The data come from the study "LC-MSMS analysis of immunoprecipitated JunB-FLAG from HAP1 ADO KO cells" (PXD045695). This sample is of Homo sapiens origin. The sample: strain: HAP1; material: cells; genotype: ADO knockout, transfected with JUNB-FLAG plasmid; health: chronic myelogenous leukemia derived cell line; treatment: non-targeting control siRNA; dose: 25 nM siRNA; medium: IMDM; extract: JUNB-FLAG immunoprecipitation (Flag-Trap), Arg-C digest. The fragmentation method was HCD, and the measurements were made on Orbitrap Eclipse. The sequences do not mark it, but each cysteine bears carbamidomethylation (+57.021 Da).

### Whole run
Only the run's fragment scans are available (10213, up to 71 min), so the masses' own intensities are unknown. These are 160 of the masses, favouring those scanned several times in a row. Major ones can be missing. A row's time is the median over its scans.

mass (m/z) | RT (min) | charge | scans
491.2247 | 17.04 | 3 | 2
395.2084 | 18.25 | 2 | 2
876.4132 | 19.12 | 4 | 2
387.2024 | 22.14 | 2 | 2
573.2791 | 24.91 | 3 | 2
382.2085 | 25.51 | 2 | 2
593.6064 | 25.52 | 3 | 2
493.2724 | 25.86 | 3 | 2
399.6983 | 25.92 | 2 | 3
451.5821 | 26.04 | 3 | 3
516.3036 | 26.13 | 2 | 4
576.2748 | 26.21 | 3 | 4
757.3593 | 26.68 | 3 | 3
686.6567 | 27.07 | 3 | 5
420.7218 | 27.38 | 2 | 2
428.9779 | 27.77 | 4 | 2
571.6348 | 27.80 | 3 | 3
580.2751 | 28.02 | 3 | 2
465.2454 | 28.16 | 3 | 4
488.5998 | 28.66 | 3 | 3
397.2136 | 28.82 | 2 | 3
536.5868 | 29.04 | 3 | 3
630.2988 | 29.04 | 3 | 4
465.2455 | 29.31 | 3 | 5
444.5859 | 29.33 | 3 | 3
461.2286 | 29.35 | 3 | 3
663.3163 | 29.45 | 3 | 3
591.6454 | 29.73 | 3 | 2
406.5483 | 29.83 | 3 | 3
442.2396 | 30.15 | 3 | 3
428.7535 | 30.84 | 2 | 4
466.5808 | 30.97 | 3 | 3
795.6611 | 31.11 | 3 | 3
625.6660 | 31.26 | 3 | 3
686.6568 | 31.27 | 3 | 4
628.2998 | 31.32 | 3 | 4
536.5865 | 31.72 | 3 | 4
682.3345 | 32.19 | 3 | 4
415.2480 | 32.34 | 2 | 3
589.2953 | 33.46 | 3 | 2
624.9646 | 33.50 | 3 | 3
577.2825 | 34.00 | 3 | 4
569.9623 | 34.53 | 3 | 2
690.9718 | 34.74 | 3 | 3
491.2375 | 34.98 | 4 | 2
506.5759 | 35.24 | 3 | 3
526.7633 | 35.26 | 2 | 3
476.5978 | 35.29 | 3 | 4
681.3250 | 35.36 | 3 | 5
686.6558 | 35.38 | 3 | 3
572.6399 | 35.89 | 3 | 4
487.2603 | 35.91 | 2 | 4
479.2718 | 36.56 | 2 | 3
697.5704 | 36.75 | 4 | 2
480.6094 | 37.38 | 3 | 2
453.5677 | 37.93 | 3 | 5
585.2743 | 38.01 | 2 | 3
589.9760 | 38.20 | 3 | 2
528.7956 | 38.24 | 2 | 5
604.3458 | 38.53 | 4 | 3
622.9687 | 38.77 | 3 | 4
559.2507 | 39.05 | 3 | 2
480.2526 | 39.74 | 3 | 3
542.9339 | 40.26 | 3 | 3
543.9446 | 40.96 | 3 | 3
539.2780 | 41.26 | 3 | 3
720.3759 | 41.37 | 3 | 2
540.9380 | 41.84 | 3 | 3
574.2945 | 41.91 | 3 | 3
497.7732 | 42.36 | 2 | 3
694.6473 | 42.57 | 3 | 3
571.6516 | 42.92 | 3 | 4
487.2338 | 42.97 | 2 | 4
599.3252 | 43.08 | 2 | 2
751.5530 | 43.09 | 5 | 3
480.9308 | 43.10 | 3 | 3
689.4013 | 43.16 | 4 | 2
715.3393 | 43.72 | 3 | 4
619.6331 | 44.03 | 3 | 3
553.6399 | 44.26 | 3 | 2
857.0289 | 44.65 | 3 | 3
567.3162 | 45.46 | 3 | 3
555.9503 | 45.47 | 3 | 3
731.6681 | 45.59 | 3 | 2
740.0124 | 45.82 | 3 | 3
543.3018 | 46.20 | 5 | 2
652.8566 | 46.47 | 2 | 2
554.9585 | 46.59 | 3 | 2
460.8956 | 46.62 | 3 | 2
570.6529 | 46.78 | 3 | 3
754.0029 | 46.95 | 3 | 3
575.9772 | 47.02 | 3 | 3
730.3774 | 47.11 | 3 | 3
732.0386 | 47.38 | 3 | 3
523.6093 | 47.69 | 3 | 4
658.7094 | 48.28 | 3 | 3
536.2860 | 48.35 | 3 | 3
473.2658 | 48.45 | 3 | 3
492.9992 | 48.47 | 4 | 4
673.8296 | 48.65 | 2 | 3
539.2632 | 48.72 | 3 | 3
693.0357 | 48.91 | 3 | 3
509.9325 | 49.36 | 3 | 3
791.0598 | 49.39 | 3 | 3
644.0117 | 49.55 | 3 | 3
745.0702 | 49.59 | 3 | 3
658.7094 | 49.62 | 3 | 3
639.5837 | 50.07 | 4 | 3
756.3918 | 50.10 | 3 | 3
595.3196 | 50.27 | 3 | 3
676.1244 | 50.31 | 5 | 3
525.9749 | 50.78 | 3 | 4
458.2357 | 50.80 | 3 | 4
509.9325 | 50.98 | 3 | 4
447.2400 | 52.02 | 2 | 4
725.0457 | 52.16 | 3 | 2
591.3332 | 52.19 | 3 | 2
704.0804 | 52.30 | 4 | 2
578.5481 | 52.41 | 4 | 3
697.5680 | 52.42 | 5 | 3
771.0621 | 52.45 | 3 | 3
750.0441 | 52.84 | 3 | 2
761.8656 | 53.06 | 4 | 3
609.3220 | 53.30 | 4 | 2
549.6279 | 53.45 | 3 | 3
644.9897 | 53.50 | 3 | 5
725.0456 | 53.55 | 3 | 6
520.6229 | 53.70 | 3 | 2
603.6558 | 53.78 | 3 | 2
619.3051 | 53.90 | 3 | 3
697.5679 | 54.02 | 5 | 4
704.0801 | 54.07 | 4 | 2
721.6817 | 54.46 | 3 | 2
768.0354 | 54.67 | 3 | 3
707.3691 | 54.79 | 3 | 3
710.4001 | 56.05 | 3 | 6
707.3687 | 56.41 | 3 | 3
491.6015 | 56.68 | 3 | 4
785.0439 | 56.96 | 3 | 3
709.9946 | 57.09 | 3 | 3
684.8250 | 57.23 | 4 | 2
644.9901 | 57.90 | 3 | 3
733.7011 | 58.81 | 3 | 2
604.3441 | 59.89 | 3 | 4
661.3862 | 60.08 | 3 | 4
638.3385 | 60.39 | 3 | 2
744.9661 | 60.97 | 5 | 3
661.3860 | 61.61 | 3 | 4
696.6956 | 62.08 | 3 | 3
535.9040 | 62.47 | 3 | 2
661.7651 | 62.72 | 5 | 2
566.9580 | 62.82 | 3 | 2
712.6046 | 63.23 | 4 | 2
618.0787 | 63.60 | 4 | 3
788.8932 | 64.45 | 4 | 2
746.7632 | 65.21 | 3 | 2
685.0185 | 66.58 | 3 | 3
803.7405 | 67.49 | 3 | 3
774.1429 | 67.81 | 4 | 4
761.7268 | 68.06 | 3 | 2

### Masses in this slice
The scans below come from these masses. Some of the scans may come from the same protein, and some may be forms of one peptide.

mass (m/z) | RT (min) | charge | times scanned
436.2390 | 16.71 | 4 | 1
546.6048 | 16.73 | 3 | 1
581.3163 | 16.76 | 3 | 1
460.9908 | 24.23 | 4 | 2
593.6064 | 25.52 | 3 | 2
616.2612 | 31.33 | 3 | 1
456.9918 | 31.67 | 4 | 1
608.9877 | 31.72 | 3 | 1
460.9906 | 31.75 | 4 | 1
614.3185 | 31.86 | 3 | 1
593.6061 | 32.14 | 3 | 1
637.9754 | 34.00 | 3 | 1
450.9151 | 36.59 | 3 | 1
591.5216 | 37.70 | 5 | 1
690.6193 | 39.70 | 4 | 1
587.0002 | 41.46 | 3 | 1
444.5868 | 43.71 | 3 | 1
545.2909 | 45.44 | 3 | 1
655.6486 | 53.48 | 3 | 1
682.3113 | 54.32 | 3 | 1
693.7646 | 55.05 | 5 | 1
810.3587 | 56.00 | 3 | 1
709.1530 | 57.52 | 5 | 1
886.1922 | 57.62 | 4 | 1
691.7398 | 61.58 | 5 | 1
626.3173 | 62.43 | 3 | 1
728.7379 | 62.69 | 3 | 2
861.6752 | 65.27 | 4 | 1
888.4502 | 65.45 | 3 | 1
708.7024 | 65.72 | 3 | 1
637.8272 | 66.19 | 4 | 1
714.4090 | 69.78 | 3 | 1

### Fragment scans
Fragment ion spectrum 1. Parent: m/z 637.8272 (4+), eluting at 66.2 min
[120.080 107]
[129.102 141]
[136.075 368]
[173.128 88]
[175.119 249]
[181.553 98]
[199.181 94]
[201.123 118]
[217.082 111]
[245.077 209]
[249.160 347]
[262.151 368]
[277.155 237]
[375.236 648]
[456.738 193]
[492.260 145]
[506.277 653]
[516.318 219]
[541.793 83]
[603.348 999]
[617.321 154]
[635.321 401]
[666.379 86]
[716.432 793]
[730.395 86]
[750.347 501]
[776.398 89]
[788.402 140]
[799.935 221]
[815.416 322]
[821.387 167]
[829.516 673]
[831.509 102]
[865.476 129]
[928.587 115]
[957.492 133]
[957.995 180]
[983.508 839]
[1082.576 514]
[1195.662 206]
Call: YLSPKYIKMFVLDEADEMLSR [99%]
Assignments:
120.080 imm F
136.075 imm Y
175.119 y1
249.160 a2
262.151 y2
277.155 b2
375.236 y3
506.277 y4
635.321 y5
750.347 y6
799.935 b13^2
821.387 y7
957.492 b16^2
957.995 b16^2 M+1

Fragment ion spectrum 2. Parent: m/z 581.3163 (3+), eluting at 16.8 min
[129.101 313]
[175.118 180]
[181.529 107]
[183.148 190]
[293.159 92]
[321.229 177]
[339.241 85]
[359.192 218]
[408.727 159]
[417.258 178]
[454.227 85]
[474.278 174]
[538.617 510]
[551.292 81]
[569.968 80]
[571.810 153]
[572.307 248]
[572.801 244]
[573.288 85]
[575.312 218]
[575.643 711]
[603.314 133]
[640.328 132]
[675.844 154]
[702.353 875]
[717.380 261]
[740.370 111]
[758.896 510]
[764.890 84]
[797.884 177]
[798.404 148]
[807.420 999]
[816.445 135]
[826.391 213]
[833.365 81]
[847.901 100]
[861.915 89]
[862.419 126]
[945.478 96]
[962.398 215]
Call: KPIGADSKEVHYKNR [99%]
Assignments:
175.118 y1
321.229 b3-18
339.241 b3
359.192 y5^2
408.727 y6^2
417.258 y3
454.227 internal PIGAD
538.617 y14^3
571.810 y9-18^2
572.801 b11-18^2
575.312 precursor-18^3
575.643 precursor-17^3
702.353 y12^2
717.380 y5
758.896 y13^2
807.420 y14^2
816.445 y6
945.478 y7

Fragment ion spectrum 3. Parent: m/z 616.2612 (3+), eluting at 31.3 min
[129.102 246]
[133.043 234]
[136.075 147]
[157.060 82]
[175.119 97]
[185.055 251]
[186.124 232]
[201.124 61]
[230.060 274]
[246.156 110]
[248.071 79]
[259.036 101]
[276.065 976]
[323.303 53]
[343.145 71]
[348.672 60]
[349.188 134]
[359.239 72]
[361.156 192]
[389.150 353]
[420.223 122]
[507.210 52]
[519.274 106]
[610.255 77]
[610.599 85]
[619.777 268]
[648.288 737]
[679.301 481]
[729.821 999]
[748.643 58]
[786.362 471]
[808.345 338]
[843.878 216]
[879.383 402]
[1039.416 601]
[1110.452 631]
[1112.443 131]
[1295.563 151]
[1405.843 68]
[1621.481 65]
Call: CDIYGKACAECCLAR [99%]
Assignments:
133.043 a1
136.075 imm Y
175.119 y1
186.124 internal GK
246.156 y2
248.071 a2
276.065 b2
349.188 internal YGK
359.239 y3
361.156 a3
389.150 b3
420.223 internal YGKA
519.274 y4
610.255 precursor-18^3
619.777 y10^2
648.288 y11^2
679.301 y5
729.821 y12^2
786.362 y13^2
808.345 y6
843.878 y14^2
879.383 y7
1110.452 y9
1295.563 y11

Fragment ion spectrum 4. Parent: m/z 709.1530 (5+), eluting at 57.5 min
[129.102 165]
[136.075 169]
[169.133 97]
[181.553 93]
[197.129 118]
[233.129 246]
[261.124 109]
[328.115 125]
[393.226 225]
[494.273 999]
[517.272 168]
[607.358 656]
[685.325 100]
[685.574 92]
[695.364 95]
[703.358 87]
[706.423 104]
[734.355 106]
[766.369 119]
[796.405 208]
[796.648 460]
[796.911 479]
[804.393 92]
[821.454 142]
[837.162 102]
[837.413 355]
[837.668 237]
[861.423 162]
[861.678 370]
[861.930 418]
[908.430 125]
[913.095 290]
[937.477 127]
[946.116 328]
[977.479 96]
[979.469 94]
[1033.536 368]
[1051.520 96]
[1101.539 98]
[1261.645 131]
Call: VPYPRPGTCPSKTFGGFDSTKDLPDDVITFAR [90%]
Assignments:
136.075 imm Y
169.133 a2
197.129 b2
233.129 internal PY-28
261.124 internal PY
328.115 internal PDD
393.226 y3
494.273 y4
517.272 y9^2
607.358 y5
706.423 y6
821.454 y7
946.116 b26^3
977.479 y18^2
1033.536 y9
1101.539 y20^2
1261.645 y11

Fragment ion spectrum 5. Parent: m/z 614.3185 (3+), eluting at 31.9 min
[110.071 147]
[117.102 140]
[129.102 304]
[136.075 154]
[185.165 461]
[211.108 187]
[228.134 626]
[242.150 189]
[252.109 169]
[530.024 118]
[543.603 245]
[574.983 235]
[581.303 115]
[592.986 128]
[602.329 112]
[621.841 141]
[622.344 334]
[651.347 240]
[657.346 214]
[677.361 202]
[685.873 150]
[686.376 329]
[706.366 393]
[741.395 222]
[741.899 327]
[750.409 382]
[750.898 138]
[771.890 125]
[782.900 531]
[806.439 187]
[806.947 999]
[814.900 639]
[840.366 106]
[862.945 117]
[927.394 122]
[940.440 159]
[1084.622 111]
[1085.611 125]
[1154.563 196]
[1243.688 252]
Call: VISMQKGGNM(ox)KEVFTR [60%]; anything else [40%]
Assignments:
185.165 a2
543.603 y14^3
592.986 precursor-64^3
651.347 y5
782.900 y14-64^2
814.900 y14^2
1154.563 y10

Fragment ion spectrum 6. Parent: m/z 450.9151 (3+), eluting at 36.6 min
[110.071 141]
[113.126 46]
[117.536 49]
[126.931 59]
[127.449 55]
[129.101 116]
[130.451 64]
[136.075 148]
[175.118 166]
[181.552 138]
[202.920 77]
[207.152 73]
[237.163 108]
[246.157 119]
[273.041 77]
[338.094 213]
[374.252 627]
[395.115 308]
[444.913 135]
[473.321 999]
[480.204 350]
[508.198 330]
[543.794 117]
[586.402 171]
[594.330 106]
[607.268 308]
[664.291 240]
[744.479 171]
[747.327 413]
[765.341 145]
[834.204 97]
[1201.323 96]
Call: TYLEEELVKAR [95%]
Assignments:
136.075 imm Y
175.118 y1
237.163 y4^2
246.157 y2
374.252 y3
444.913 precursor-18^3
473.321 y4
586.402 y5
747.327 b6-18
765.341 b6

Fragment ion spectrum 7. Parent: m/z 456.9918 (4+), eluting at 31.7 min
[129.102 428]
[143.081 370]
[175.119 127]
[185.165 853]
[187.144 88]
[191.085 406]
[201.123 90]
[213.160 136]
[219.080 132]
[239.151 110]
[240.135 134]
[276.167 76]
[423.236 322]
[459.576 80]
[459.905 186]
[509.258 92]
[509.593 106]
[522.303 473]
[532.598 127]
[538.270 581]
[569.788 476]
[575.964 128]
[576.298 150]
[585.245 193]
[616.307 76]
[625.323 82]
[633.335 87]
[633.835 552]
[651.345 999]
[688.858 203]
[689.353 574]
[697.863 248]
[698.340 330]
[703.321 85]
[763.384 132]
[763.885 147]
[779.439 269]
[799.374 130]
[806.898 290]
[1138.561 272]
Call: VISMQKGGNMKEVFTR [99%]
Assignments:
175.119 y1
185.165 a2
191.085 internal SM-28
201.123 internal IS
213.160 b2
219.080 internal SM
276.167 y2
423.236 y3
509.258 y13^3
509.593 y13^3 M+1
522.303 y4
538.270 y14^3
569.788 y10^2
575.964 y15^3
576.298 y15^3 M+1
625.323 y11-17^2
633.335 y5-18
633.835 y11^2
651.345 y5
688.858 y12-18^2
689.353 y12-17^2
697.863 y12^2
763.384 y13^2
763.885 y13^2 M+1
779.439 y6
806.898 y14^2
1138.561 y10

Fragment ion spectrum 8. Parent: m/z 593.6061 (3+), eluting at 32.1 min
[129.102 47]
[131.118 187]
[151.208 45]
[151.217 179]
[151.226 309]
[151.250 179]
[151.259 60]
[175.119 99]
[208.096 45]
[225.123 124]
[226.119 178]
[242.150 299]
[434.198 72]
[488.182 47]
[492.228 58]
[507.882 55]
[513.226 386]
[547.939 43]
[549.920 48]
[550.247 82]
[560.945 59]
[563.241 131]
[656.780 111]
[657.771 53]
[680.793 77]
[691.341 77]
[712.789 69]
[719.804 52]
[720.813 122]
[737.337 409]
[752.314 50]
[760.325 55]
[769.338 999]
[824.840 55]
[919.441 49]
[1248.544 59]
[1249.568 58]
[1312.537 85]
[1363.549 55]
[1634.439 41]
Call: IQPQMDM(ox)VEKESGDR [65%]; IQPQM(ox)DMVEKESGDR [35%]
Localization is not certain.
Assignments for the leading candidate:
175.119 y1
225.123 b2-17
226.119 internal QP
242.150 b2
434.198 y4
513.226 y13^3
563.241 y5
656.780 y11^2
691.341 y6
720.813 y12^2
737.337 y13-64^2
760.325 y13-18^2
769.338 y13^2
824.840 y14-17^2
919.441 y8
1248.544 y11-64
1312.537 y11

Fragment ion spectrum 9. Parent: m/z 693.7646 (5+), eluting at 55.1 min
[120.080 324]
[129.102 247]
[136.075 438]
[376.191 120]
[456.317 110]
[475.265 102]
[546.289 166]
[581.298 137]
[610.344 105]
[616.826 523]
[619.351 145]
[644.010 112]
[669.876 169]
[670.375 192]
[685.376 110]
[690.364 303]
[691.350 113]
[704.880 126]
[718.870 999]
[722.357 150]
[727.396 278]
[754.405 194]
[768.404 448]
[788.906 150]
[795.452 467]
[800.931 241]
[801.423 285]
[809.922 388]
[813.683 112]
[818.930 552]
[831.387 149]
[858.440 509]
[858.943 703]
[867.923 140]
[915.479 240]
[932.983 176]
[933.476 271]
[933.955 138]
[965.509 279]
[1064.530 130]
Call: RYARTDEIGVAFGVTIDFDTVNKTPHTATLR [90%]
Assignments:
120.080 imm F
136.075 imm Y
376.191 internal IDF
546.289 b15^3
581.298 b10^2
610.344 y11-18^2
616.826 b11^2
619.351 y11^2
644.010 y17^3
669.876 y12^2
670.375 y12^2 M+1
690.364 b12^2
718.870 b13^2
727.396 y13^2
768.404 b14^2
795.452 y7
800.931 y14^2
809.922 b15-18^2
818.930 b15^2
858.440 y15^2
858.943 y15^2 M+1
932.983 b17^2
965.509 y17^2

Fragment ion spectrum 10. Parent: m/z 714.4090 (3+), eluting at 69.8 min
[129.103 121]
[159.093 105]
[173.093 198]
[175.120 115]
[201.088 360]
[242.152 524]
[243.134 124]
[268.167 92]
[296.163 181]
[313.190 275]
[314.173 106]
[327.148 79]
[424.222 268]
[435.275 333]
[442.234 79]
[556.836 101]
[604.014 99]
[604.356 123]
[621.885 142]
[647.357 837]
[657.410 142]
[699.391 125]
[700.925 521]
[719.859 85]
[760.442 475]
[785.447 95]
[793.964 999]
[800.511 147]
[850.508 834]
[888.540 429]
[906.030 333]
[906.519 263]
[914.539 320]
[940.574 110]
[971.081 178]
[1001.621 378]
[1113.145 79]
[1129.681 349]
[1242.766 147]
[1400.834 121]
Call: EALQLWSALQLKIPDLFR [99%]
Assignments:
159.093 imm W
173.093 a2
175.120 y1
201.088 b2
242.152 internal LQ
296.163 b3-18
313.190 internal ALQ
314.173 b3
424.222 b4-18
435.275 y3
442.234 b4
556.836 y9-17^2
621.885 y10^2
647.357 y5
657.410 y11^2
700.925 y12^2
760.442 y6
785.447 y13-17^2
793.964 y13^2
850.508 y14^2
888.540 y7
906.030 y15-17^2
914.539 y15^2
971.081 y16^2
1001.621 y8
1129.681 y9
1242.766 y10
1400.834 y12

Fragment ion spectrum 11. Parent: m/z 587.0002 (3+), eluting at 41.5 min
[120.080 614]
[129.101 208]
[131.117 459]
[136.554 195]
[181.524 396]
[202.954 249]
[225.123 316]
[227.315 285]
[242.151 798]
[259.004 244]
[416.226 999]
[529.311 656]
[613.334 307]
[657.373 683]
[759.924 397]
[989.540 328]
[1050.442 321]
Call: LQLQKSQYLQLGPSR [90%]
Assignments:
225.123 b2-17
242.151 b2
416.226 y4
529.311 y5
657.373 y6
989.540 b8

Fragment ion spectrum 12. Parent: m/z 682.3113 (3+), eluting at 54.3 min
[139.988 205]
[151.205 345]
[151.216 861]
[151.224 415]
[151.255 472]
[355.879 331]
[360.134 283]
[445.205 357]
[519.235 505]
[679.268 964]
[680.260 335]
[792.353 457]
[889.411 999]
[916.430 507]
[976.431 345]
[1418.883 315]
Call: GTSFLNAYTNSPICCPSR [90%]
Assignments:
445.205 y7^2
519.235 y4
679.268 y5
792.353 y6
889.411 y7
976.431 y8

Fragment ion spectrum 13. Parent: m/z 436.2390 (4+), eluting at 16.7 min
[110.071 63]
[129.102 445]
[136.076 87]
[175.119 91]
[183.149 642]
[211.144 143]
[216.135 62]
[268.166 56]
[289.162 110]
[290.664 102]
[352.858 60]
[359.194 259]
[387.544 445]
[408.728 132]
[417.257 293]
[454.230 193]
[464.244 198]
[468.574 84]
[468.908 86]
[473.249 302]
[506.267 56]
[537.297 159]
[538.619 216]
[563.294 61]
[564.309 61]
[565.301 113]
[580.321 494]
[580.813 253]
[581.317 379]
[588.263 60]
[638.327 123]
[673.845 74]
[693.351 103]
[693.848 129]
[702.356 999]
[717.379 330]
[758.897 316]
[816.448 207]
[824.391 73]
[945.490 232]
Same neutral mass as scan 2, at another charge and at about the same time. Shared peaks include scan 2's y5, y5^2, y6, y6^2, y7, y12^2, y13^2 and y14^3.
Call: KPIGADSKEVHYKNR [99%]
Assignments:
110.071 imm H
136.076 imm Y
175.119 y1
183.149 internal PI-28
211.144 internal PI
216.135 internal SK
268.166 internal PIG
289.162 y2
290.664 y4^2
359.194 y5^2
387.544 y9^3
408.728 y6^2
417.257 y3
454.230 internal PIGAD
464.244 y7-18^2
468.574 y12^3
468.908 y12^3 M+1
473.249 y7^2
506.267 y13^3
537.297 y8^2
538.619 y14^3
563.294 y4-17
564.309 b6-18
565.301 b6-17
580.321 y4
580.813 y9^2
581.317 precursor^3
638.327 y10^2
673.845 y11^2
693.351 y12-18^2
693.848 y12-17^2
702.356 y12^2
717.379 y5
758.897 y13^2
816.448 y6
945.490 y7

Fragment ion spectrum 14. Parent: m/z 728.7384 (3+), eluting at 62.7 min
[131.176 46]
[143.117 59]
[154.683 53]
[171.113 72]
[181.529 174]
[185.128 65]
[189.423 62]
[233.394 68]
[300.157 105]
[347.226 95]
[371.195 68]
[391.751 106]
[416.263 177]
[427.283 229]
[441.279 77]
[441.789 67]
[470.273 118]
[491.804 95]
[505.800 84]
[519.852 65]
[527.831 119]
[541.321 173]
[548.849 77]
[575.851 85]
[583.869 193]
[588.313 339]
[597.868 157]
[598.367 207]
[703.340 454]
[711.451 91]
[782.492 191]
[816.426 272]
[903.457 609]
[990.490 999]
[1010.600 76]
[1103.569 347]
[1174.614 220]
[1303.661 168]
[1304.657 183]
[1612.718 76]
Call: RAIEKLAVEALSSLDGDLAGR [99%]
Assignments:
143.117 internal AV-28
171.113 internal AV
185.128 internal AI
300.157 internal AVE
347.226 b6-18^2
371.195 internal AVEA
391.751 b7^2
416.263 y4
441.279 b8^2
470.273 b4
505.800 b9^2
541.321 b10^2
588.313 y6
597.868 b11^2
598.367 b5
703.340 y7
711.451 b6
782.492 b7
816.426 y8
903.457 y9
990.490 y10
1010.600 b9
1103.569 y11
1174.614 y12
1303.661 y13
1304.657 y13 M+1

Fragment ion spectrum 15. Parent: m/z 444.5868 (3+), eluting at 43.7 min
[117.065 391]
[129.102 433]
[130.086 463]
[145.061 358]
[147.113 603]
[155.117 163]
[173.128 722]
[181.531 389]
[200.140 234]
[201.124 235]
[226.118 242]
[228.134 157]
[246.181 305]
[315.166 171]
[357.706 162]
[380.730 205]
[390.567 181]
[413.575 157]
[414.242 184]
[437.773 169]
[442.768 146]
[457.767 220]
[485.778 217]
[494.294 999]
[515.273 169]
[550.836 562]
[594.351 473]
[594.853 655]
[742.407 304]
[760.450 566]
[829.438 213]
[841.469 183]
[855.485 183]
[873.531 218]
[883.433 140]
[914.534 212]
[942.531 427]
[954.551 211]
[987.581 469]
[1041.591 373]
Call: GSSLNIMRNLVK [99%]
Assignments:
117.065 a2
129.102 y1-18
130.086 y1-17
145.061 b2
147.113 y1
173.128 internal SL-28
200.140 internal LN-28
201.124 internal SL
228.134 internal LN
246.181 y2
315.166 internal SLN
380.730 y6^2
485.778 y8-17^2
494.294 y8^2
515.273 internal NIMR
550.836 y9^2
594.351 y10^2
594.853 y10^2 M+1
760.450 y6
873.531 y7
987.581 y8

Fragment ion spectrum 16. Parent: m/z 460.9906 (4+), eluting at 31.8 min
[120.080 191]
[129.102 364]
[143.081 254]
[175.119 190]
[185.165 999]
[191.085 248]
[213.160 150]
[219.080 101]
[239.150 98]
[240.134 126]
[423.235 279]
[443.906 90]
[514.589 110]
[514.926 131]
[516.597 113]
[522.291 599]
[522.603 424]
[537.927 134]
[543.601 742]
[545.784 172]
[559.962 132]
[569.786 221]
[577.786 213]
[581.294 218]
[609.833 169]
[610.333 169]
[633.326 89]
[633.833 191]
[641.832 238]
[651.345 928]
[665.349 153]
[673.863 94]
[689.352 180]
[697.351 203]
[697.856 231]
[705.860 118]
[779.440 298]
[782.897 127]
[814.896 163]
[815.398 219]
Relative to scan 7, this peptide measures about 16.00 Da heavier. Recurring here: scan 7's b2, y1, y3, y5 and y6. Shifted by that mass, divided by the ion's charge: that scan's y10^2 to 577.786, y11^2 to 641.832, y12^2 to 705.860, y13^3 to 514.589, y14^2 to 814.896.
Call: VISMQKGGNM(ox)KEVFTR [50%]; VISM(ox)QKGGNMKEVFTR [45%]
Localization is not certain.
Assignments for the leading candidate:
120.080 imm F
175.119 y1
185.165 a2
191.085 internal SM-28
213.160 b2
219.080 internal SM
423.235 y3
514.589 y13^3
514.926 y13^3 M+1
522.603 b14^3
543.601 y14^3
545.784 y10-64^2
577.786 y10^2
581.294 y15^3
609.833 y11-64^2
610.333 y11-64^2 M+1
641.832 y11^2
651.345 y5
673.863 y12-64^2
697.351 y12-17^2
697.856 y12-17^2 M+1
705.860 y12^2
779.440 y6
782.897 y14-64^2
814.896 y14^2
815.398 y14^2 M+1

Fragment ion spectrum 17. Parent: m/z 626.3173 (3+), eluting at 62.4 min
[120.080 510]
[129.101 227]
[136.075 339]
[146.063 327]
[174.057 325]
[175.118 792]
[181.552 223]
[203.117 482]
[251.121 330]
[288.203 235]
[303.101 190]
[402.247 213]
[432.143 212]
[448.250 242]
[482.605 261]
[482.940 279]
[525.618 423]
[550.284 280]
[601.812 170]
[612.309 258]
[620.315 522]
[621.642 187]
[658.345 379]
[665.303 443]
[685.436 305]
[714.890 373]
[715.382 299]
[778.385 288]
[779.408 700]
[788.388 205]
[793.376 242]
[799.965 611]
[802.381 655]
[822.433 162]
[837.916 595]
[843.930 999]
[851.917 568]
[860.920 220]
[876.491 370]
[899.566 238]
Call: (ac)-MEELLRRELGCSSVR [99%]
Assignments:
146.063 a1
174.057 b1
175.118 y1
303.101 b2
432.143 b3
448.250 y4
482.605 y12^3
482.940 y12^3 M+1
525.618 y13^3
550.284 b8^2
601.812 y10-17^2
620.315 precursor-18^3
658.345 y11-17^2
665.303 y6
714.890 y12-17^2
778.385 y7
779.408 y13-17^2
793.376 b13-18^2
802.381 b13^2
843.930 y14-17^2
851.917 b14^2

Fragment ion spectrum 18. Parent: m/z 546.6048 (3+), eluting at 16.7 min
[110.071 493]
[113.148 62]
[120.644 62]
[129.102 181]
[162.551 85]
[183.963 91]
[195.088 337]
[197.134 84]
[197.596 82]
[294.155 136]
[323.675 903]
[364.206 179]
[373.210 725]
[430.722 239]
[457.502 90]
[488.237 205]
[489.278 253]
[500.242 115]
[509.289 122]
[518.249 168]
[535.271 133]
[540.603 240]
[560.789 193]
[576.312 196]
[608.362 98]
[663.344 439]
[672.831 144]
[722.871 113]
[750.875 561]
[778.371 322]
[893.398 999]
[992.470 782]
Call: HGVSHKVDDSSGSIGR [99%]
Assignments:
110.071 imm H
195.088 b2
294.155 b3
323.675 b6^2
364.206 b7-18^2
373.210 b7^2
430.722 b8^2
488.237 b9^2
489.278 y5
500.242 b5-18
518.249 b5
540.603 precursor-18^3
560.789 y11^2
576.312 y6
663.344 y7
672.831 y13^2
750.875 y15^2
778.371 y8
893.398 y9
992.470 y10

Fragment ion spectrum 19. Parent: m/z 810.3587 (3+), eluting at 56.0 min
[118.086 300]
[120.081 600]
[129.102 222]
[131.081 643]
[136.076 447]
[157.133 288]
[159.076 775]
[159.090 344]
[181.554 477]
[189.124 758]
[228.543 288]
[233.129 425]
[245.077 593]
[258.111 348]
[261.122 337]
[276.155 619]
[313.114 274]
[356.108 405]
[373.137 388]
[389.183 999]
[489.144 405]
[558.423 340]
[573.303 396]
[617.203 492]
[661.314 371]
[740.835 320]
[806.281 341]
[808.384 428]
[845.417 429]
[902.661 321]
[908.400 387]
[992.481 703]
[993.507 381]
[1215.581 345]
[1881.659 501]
Call: LAPYQSQGFSTEEDEDEQVSAV [90%]
Assignments:
118.086 y1
120.081 imm F
136.076 imm Y
157.133 a2
189.124 y2
276.155 y3
373.137 internal DEQ
389.183 internal PYQ
489.144 internal EDED
573.303 b5
845.417 b8
992.481 b9

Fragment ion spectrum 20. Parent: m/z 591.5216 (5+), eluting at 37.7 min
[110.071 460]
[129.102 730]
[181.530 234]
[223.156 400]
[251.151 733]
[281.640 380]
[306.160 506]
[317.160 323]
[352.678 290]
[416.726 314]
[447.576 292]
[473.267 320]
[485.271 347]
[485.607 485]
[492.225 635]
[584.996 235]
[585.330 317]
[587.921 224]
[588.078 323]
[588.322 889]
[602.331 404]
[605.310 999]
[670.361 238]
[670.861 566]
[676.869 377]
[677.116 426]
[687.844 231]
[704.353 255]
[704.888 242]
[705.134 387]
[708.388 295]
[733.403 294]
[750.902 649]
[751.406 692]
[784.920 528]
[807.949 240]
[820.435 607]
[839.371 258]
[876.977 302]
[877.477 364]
Call: HLSSHAAKLGAQLADLHLDNKKLGEMR [99%]
Assignments:
110.071 imm H
223.156 a2
251.151 b2
281.640 b5^2
306.160 y2
317.160 b6^2
352.678 b7^2
416.726 b8^2
447.576 y11^3
473.267 b9^2
485.271 y12^3
485.607 y12^3 M+1
492.225 y4
587.921 precursor-18^5
602.331 y10^2
605.310 y5
670.361 y18^3
670.861 y11^2
704.353 b7
733.403 y6
750.902 b15^2
751.406 b15^2 M+1
784.920 y13^2
820.435 y14^2
876.977 y15^2
877.477 y15^2 M+1

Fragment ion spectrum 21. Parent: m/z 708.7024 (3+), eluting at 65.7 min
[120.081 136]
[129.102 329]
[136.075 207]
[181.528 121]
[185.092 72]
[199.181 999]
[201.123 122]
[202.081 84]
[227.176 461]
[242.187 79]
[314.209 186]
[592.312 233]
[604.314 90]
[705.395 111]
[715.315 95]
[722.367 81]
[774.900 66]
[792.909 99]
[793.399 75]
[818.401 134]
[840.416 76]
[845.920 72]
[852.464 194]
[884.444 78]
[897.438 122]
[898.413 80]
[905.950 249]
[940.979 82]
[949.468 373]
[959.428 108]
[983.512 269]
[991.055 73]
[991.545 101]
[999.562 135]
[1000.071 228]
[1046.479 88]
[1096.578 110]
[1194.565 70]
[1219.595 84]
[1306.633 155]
Call: LLSPEDMNKLMFLKSNML [90%]
Assignments:
120.081 imm F
185.092 internal SP
199.181 a2
201.123 internal LS
202.081 internal SN
227.176 b2
242.187 internal KL
314.209 b3
592.312 y5
705.395 y6
792.909 y13^2
852.464 y7
897.438 y15-17^2
905.950 y15^2
949.468 y16^2
983.512 y8
1096.578 y9

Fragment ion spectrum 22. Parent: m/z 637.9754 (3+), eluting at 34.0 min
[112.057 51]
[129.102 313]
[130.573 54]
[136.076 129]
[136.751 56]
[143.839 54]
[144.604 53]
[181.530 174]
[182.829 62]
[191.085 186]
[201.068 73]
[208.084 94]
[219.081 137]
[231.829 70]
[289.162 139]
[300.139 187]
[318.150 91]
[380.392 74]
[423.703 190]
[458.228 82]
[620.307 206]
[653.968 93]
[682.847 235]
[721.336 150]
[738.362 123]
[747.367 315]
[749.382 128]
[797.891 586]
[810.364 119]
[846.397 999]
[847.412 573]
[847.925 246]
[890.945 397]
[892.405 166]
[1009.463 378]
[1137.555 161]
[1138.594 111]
Call: MSVTEGGIKYPETTEGGR [99%]
Assignments:
136.076 imm Y
191.085 a2
201.068 b2-18
219.081 b2
289.162 y3
300.139 b3-18
318.150 b3
423.703 y8^2
620.307 y6
682.847 y13^2
738.362 y14-18^2
747.367 y14^2
797.891 y15^2
846.397 y8
890.945 y17^2
1009.463 y9
1137.555 y10

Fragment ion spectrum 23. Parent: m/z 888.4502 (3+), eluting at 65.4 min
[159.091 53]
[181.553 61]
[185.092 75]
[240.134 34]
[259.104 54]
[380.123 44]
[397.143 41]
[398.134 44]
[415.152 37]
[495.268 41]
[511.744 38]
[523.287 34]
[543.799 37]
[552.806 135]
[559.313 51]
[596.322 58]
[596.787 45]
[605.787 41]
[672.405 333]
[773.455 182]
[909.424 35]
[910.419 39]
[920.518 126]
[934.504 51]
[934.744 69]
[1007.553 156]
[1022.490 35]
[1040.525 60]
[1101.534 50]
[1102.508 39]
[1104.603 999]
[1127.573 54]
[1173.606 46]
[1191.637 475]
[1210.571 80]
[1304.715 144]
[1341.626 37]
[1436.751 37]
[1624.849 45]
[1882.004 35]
Call: GNSSSPAPAASITSMLSPSFTPTSVIR [90%]
Assignments:
185.092 internal SP
240.134 internal APA
259.104 b3
543.799 y10-18^2
552.806 y10^2
596.322 y11^2
672.405 y6
773.455 y7
920.518 y8
1007.553 y9
1022.490 b12-18
1104.603 y10
1191.637 y11
1210.571 b14-18
1304.715 y12

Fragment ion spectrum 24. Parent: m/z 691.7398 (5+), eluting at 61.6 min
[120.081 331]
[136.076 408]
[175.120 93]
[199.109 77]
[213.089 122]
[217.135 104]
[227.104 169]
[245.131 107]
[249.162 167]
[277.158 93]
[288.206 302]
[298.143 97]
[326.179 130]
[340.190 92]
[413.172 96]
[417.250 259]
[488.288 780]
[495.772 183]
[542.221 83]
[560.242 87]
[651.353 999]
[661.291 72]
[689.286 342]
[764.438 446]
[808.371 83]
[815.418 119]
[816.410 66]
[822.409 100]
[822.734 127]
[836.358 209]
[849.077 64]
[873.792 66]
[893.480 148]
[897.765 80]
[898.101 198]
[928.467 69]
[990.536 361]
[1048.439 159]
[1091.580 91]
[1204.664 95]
Call: FPAEDEFPDLSAHNNHMAKVLTPELYAELR [99%]
Assignments:
120.081 imm F
136.076 imm Y
175.120 y1
199.109 internal TP
213.089 internal PD
217.135 a2
227.104 internal PE
245.131 b2
249.162 internal LY-28
277.158 internal LY
288.206 y2
298.143 internal PAE
326.179 y5^2
340.190 internal PEL
413.172 internal PAED
417.250 y3
488.288 y4
495.772 y8^2
560.242 b5
651.353 y5
661.291 a6
689.286 b6
764.438 y6
836.358 b7
873.792 y23^3
893.480 y7
897.765 b24^3
898.101 b24^3 M+1
990.536 y8
1048.439 b9
1091.580 y9
1204.664 y10

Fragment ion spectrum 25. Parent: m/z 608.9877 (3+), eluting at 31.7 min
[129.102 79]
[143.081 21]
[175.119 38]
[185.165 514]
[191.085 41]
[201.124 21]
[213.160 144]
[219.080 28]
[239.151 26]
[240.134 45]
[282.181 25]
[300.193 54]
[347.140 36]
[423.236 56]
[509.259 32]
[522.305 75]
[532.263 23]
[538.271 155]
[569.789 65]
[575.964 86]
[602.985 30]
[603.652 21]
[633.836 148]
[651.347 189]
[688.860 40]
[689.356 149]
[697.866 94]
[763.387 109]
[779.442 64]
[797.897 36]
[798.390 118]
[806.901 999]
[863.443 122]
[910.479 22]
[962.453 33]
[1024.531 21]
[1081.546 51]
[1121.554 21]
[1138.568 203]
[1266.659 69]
The same neutral mass as scan 7, at another charge and at about the same time. Shared peaks include that scan's y10^2, y11^2, y12^2, y13^2, y13^3, y14^2, y14^3 and y15^3.
Call: VISMQKGGNMKEVFTR [99%]
Assignments:
175.119 y1
185.165 a2
191.085 internal SM-28
201.124 internal IS
213.160 b2
219.080 internal SM
282.181 b3-18
300.193 b3
347.140 internal SMQ
423.236 y3
509.259 y13^3
522.305 y4
538.271 y14^3
569.789 y10^2
575.964 y15^3
602.985 precursor-18^3
633.836 y11^2
651.347 y5
688.860 y12-18^2
689.356 y12-17^2
697.866 y12^2
763.387 y13^2
779.442 y6
797.897 y14-18^2
798.390 y14-17^2
806.901 y14^2
863.443 y15^2
910.479 y7
1024.531 y8
1081.546 y9
1138.568 y10
1266.659 y11

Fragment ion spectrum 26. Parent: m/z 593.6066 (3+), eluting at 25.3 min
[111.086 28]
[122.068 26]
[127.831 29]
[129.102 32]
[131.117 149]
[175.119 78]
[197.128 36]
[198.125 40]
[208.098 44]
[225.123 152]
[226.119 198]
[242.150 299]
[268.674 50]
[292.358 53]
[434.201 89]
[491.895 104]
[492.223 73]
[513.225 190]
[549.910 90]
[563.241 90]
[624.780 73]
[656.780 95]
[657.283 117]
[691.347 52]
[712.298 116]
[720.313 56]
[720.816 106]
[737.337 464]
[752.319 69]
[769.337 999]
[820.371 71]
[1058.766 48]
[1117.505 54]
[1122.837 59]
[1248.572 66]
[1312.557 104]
Call: IQPQMDM(ox)VEKESGDR [55%]; IQPQM(ox)DMVEKESGDR [40%]
Localization is not certain.
Assignments for the leading candidate:
175.119 y1
198.125 internal QP-28
225.123 b2-17
226.119 internal QP
242.150 b2
434.201 y4
513.225 y13^3
563.241 y5
624.780 y11-64^2
656.780 y11^2
657.283 y11^2 M+1
691.347 y6
712.298 y12-17^2
720.816 y12^2
737.337 y13-64^2
769.337 y13^2
820.371 y7
1312.557 y11

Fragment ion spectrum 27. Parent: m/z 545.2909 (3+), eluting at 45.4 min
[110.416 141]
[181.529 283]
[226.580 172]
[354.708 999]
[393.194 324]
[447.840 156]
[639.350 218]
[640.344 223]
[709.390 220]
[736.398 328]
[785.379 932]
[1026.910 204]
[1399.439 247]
Call: ISKFYPIPSLHSTGS [60%]; anything else [40%]
Assignments:
393.194 y8^2
639.350 b5
736.398 b6
785.379 y8

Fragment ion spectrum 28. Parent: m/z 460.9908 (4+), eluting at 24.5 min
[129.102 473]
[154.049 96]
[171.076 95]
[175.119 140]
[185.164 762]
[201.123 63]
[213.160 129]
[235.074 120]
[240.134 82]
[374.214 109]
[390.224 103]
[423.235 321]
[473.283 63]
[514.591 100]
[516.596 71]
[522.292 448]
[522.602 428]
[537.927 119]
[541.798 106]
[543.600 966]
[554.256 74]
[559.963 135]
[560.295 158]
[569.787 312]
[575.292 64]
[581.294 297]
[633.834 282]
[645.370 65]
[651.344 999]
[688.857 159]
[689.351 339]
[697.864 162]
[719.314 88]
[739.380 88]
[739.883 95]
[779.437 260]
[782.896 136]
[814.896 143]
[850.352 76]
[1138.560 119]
Against scan 25, the neutral mass is about 15.99 Da heavier. Recurring here: scan 25's y1, y3, y5, y6, y10, y10^2, y11^2 and y12^2. Moved by the same mass, divided by the ion's charge: that scan's y13^3 to 514.591, y14^2 to 814.896, y14^3 to 543.600, y15^3 to 581.294.
Call: VISM(ox)QKGGNMKEVFTR [99%]
Assignments:
175.119 y1
185.164 a2
201.123 internal IS
213.160 b2
235.074 internal SM(ox)
390.224 y6^2
423.235 y3
514.591 y13^3
522.602 b14^3
543.600 y14^3
569.787 y10^2
581.294 y15^3
633.834 y11^2
651.344 y5
688.857 y12-18^2
689.351 y12-17^2
697.864 y12^2
779.437 y6
782.896 y14-64^2
814.896 y14^2
1138.560 y10

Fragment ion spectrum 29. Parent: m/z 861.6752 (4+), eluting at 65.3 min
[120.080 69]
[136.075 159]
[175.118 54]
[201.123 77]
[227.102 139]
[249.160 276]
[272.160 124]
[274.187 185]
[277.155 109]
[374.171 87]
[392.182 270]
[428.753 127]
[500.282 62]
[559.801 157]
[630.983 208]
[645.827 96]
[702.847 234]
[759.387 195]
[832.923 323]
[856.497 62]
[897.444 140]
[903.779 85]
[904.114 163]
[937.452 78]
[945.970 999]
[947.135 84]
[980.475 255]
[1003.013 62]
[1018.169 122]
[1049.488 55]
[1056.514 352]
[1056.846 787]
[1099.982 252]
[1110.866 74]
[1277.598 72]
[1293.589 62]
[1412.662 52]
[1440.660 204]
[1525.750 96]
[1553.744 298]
Call: LYDITEGERESFLPEFINGDFDSIRPEVR [99%]
Assignments:
120.080 imm F
136.075 imm Y
175.118 y1
201.123 internal SI
227.102 internal PE
249.160 a2
274.187 y2
277.155 b2
374.171 b3-18
392.182 b3
428.753 y7^2
500.282 y4
559.801 y9^2
630.983 y16^3
645.827 y11^2
702.847 y12^2
759.387 y13^2
832.923 y14^2
856.497 y7
897.444 y15^2
903.779 y23^3
904.114 y23^3 M+1
937.452 y16-17^2
945.970 y16^2
980.475 y25^3
1018.169 y26^3
1056.514 y27^3
1056.846 y27^3 M+1
1110.866 y28^3
1293.589 b11
1412.662 a12
1440.660 b12
1525.750 a13
1553.744 b13

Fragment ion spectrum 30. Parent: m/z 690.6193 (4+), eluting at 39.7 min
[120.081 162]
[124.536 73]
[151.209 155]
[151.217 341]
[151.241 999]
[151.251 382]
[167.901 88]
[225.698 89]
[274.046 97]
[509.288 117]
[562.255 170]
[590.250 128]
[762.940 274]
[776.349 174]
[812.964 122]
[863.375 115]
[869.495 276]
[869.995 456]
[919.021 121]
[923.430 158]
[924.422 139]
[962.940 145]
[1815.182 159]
Call: LRLQKRGTGGVDTAAVGGVFDVSNADR [60%]; anything else [40%]
Assignments:
120.081 imm F
562.255 y5
762.940 b15^2
776.349 y7
869.495 b18^2
869.995 b18^2 M+1
919.021 b19^2
923.430 y8

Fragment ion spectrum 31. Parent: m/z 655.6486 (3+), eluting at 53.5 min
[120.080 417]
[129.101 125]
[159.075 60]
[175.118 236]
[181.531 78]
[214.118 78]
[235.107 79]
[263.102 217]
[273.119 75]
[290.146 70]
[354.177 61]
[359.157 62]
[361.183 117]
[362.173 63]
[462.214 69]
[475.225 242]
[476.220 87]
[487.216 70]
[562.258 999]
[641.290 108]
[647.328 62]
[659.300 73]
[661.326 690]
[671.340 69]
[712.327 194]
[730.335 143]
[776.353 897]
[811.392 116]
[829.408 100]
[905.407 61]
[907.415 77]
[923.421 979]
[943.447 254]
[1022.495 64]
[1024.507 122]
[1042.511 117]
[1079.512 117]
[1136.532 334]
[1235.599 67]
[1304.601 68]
Call: GTGGVDTAAVGGVFDVSNADR [99%]
Assignments:
120.080 imm F
159.075 b2
175.118 y1
214.118 internal GGV
235.107 internal FD-28
263.102 internal FD
273.119 b4
290.146 y2
354.177 b5-18
359.157 internal DTAA
361.183 y3
362.173 internal VFD
462.214 y8^2
475.225 y4
487.216 b6
562.258 y5
641.290 b8-18
659.300 b8
661.326 y6
712.327 b9-18
730.335 b9
776.353 y7
811.392 b10-18
829.408 b10
905.407 y8-18
923.421 y8
943.447 b12
1022.495 y9
1024.507 b13-18
1042.511 b13
1079.512 y10
1136.532 y11
1235.599 y12
1304.601 b15

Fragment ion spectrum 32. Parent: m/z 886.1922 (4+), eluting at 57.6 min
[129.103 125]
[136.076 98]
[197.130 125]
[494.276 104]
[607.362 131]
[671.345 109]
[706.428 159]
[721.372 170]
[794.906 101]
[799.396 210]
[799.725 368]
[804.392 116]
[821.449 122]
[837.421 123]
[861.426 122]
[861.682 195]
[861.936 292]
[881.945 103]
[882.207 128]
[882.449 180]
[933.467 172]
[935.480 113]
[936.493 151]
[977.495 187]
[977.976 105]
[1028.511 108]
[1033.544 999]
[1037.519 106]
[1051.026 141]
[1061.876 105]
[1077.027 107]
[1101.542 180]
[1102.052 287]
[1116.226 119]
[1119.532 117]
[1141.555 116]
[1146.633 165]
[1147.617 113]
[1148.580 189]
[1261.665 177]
Same neutral mass as scan 4, in a different charge state and at about the same time. Shared peaks include scan 4's y4, y5, y6, y7, y9, y11, y18^2 and y20^2.
Call: VPYPRPGTCPSKTFGGFDSTKDLPDDVITFAR [90%]
Assignments:
136.076 imm Y
197.130 b2
494.276 y4
607.362 y5
706.428 y6
721.372 b13^2
794.906 b14^2
799.396 b22^3
799.725 b22^3 M+1
821.449 y7
881.945 precursor-17^4
936.493 y8
977.495 y18^2
1028.511 b9
1033.544 y9
1051.026 y19^2
1077.027 b20^2
1101.542 y20^2
1102.052 y20^2 M+1
1146.633 y10
1261.665 y11

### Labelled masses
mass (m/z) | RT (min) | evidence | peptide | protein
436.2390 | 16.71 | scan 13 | KPIGADSKEVHYKNR | FHL1
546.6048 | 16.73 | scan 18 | HGVSHKVDDSSGSIGR | GARS1
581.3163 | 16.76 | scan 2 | KPIGADSKEVHYKNR | FHL1
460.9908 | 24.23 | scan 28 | VISM(ox)QKGGNMKEVFTR | CKB
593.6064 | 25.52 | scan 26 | IQPQMDM(ox)VEKESGDR (site uncertain) | FN3KRP
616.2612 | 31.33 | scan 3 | CDIYGKACAECCLAR | SEMA3A
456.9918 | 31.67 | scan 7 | VISMQKGGNMKEVFTR | CKB
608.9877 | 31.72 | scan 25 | VISMQKGGNMKEVFTR | CKB
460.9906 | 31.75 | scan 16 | VISMQKGGNM(ox)KEVFTR (site uncertain) | CKB
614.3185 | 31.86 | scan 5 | VISMQKGGNM(ox)KEVFTR (uncertain) | CKB, if the peptide is right
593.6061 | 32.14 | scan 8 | IQPQMDM(ox)VEKESGDR (site uncertain) | FN3KRP
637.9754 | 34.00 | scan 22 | MSVTEGGIKYPETTEGGR | POLR2A
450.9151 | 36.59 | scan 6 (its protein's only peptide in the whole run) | TYLEEELVKAR | ITPKC (rests on one peptide)
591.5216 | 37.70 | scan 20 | HLSSHAAKLGAQLADLHLDNKKLGEMR | FN3KRP
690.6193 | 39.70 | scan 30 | LRLQKRGTGGVDTAAVGGVFDVSNADR (uncertain) | CKB, if the peptide is right
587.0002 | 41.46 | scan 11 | LQLQKSQYLQLGPSR | CRTC1
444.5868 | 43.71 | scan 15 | GSSLNIMRNLVK | FN3KRP
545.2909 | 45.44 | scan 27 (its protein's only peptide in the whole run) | ISKFYPIPSLHSTGS (uncertain) | SLK, if the peptide is right (rests on one peptide)
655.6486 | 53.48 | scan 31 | GTGGVDTAAVGGVFDVSNADR | CKB
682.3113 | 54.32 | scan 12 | GTSFLNAYTNSPICCPSR | ARSK
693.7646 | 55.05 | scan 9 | RYARTDEIGVAFGVTIDFDTVNKTPHTATLR | GARS1
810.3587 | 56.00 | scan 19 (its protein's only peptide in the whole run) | LAPYQSQGFSTEEDEDEQVSAV | RAPGEF2 (rests on one peptide)
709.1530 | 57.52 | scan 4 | VPYPRPGTCPSKTFGGFDSTKDLPDDVITFAR | SEMA3A
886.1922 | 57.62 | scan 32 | VPYPRPGTCPSKTFGGFDSTKDLPDDVITFAR | SEMA3A
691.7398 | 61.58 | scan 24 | FPAEDEFPDLSAHNNHMAKVLTPELYAELR | CKB
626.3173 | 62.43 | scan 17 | (ac)-MEELLRRELGCSSVR | FN3KRP
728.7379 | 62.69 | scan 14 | RAIEKLAVEALSSLDGDLAGR | CKB
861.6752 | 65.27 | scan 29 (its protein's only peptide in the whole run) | LYDITEGERESFLPEFINGDFDSIRPEVR | TPK1 (rests on one peptide)
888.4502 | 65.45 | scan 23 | GNSSSPAPAASITSMLSPSFTPTSVIR | EIF4ENIF1
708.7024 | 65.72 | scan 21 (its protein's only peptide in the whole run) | LLSPEDMNKLMFLKSNML | ZNF618 (rests on one peptide)
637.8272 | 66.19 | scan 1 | YLSPKYIKMFVLDEADEMLSR | EIF4A1
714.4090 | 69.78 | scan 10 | EALQLWSALQLKIPDLFR | FN3KRP

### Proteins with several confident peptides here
- Scans 3, 4 and 32: 2 peptides of Semaphorin-3A (SEMA3A, Q14563). These scans cover residues 373-404 and 517-531 of its 771 residues.
- Scans 7, 14, 16, 24, 25, 28 and 31: 4 peptides of Creatine kinase B-type (CKB, P12277). These scans cover residues 14-43, 152-172, 237-252 and 321-341 of its 381 residues. Scans 5 and 30 may belong here too.
- Scans 8, 10, 15, 17, 20 and 26: 5 peptides of Ketosamine-3-kinase (FN3KRP, Q9HA64). These scans cover residues 1-15, 95-121, 173-205 and 298-309 of its 309 residues.
- Scans 9 and 18: 2 peptides of Glycine--tRNA ligase (GARS1, P41250). These scans cover residues 641-687 of its 739 residues.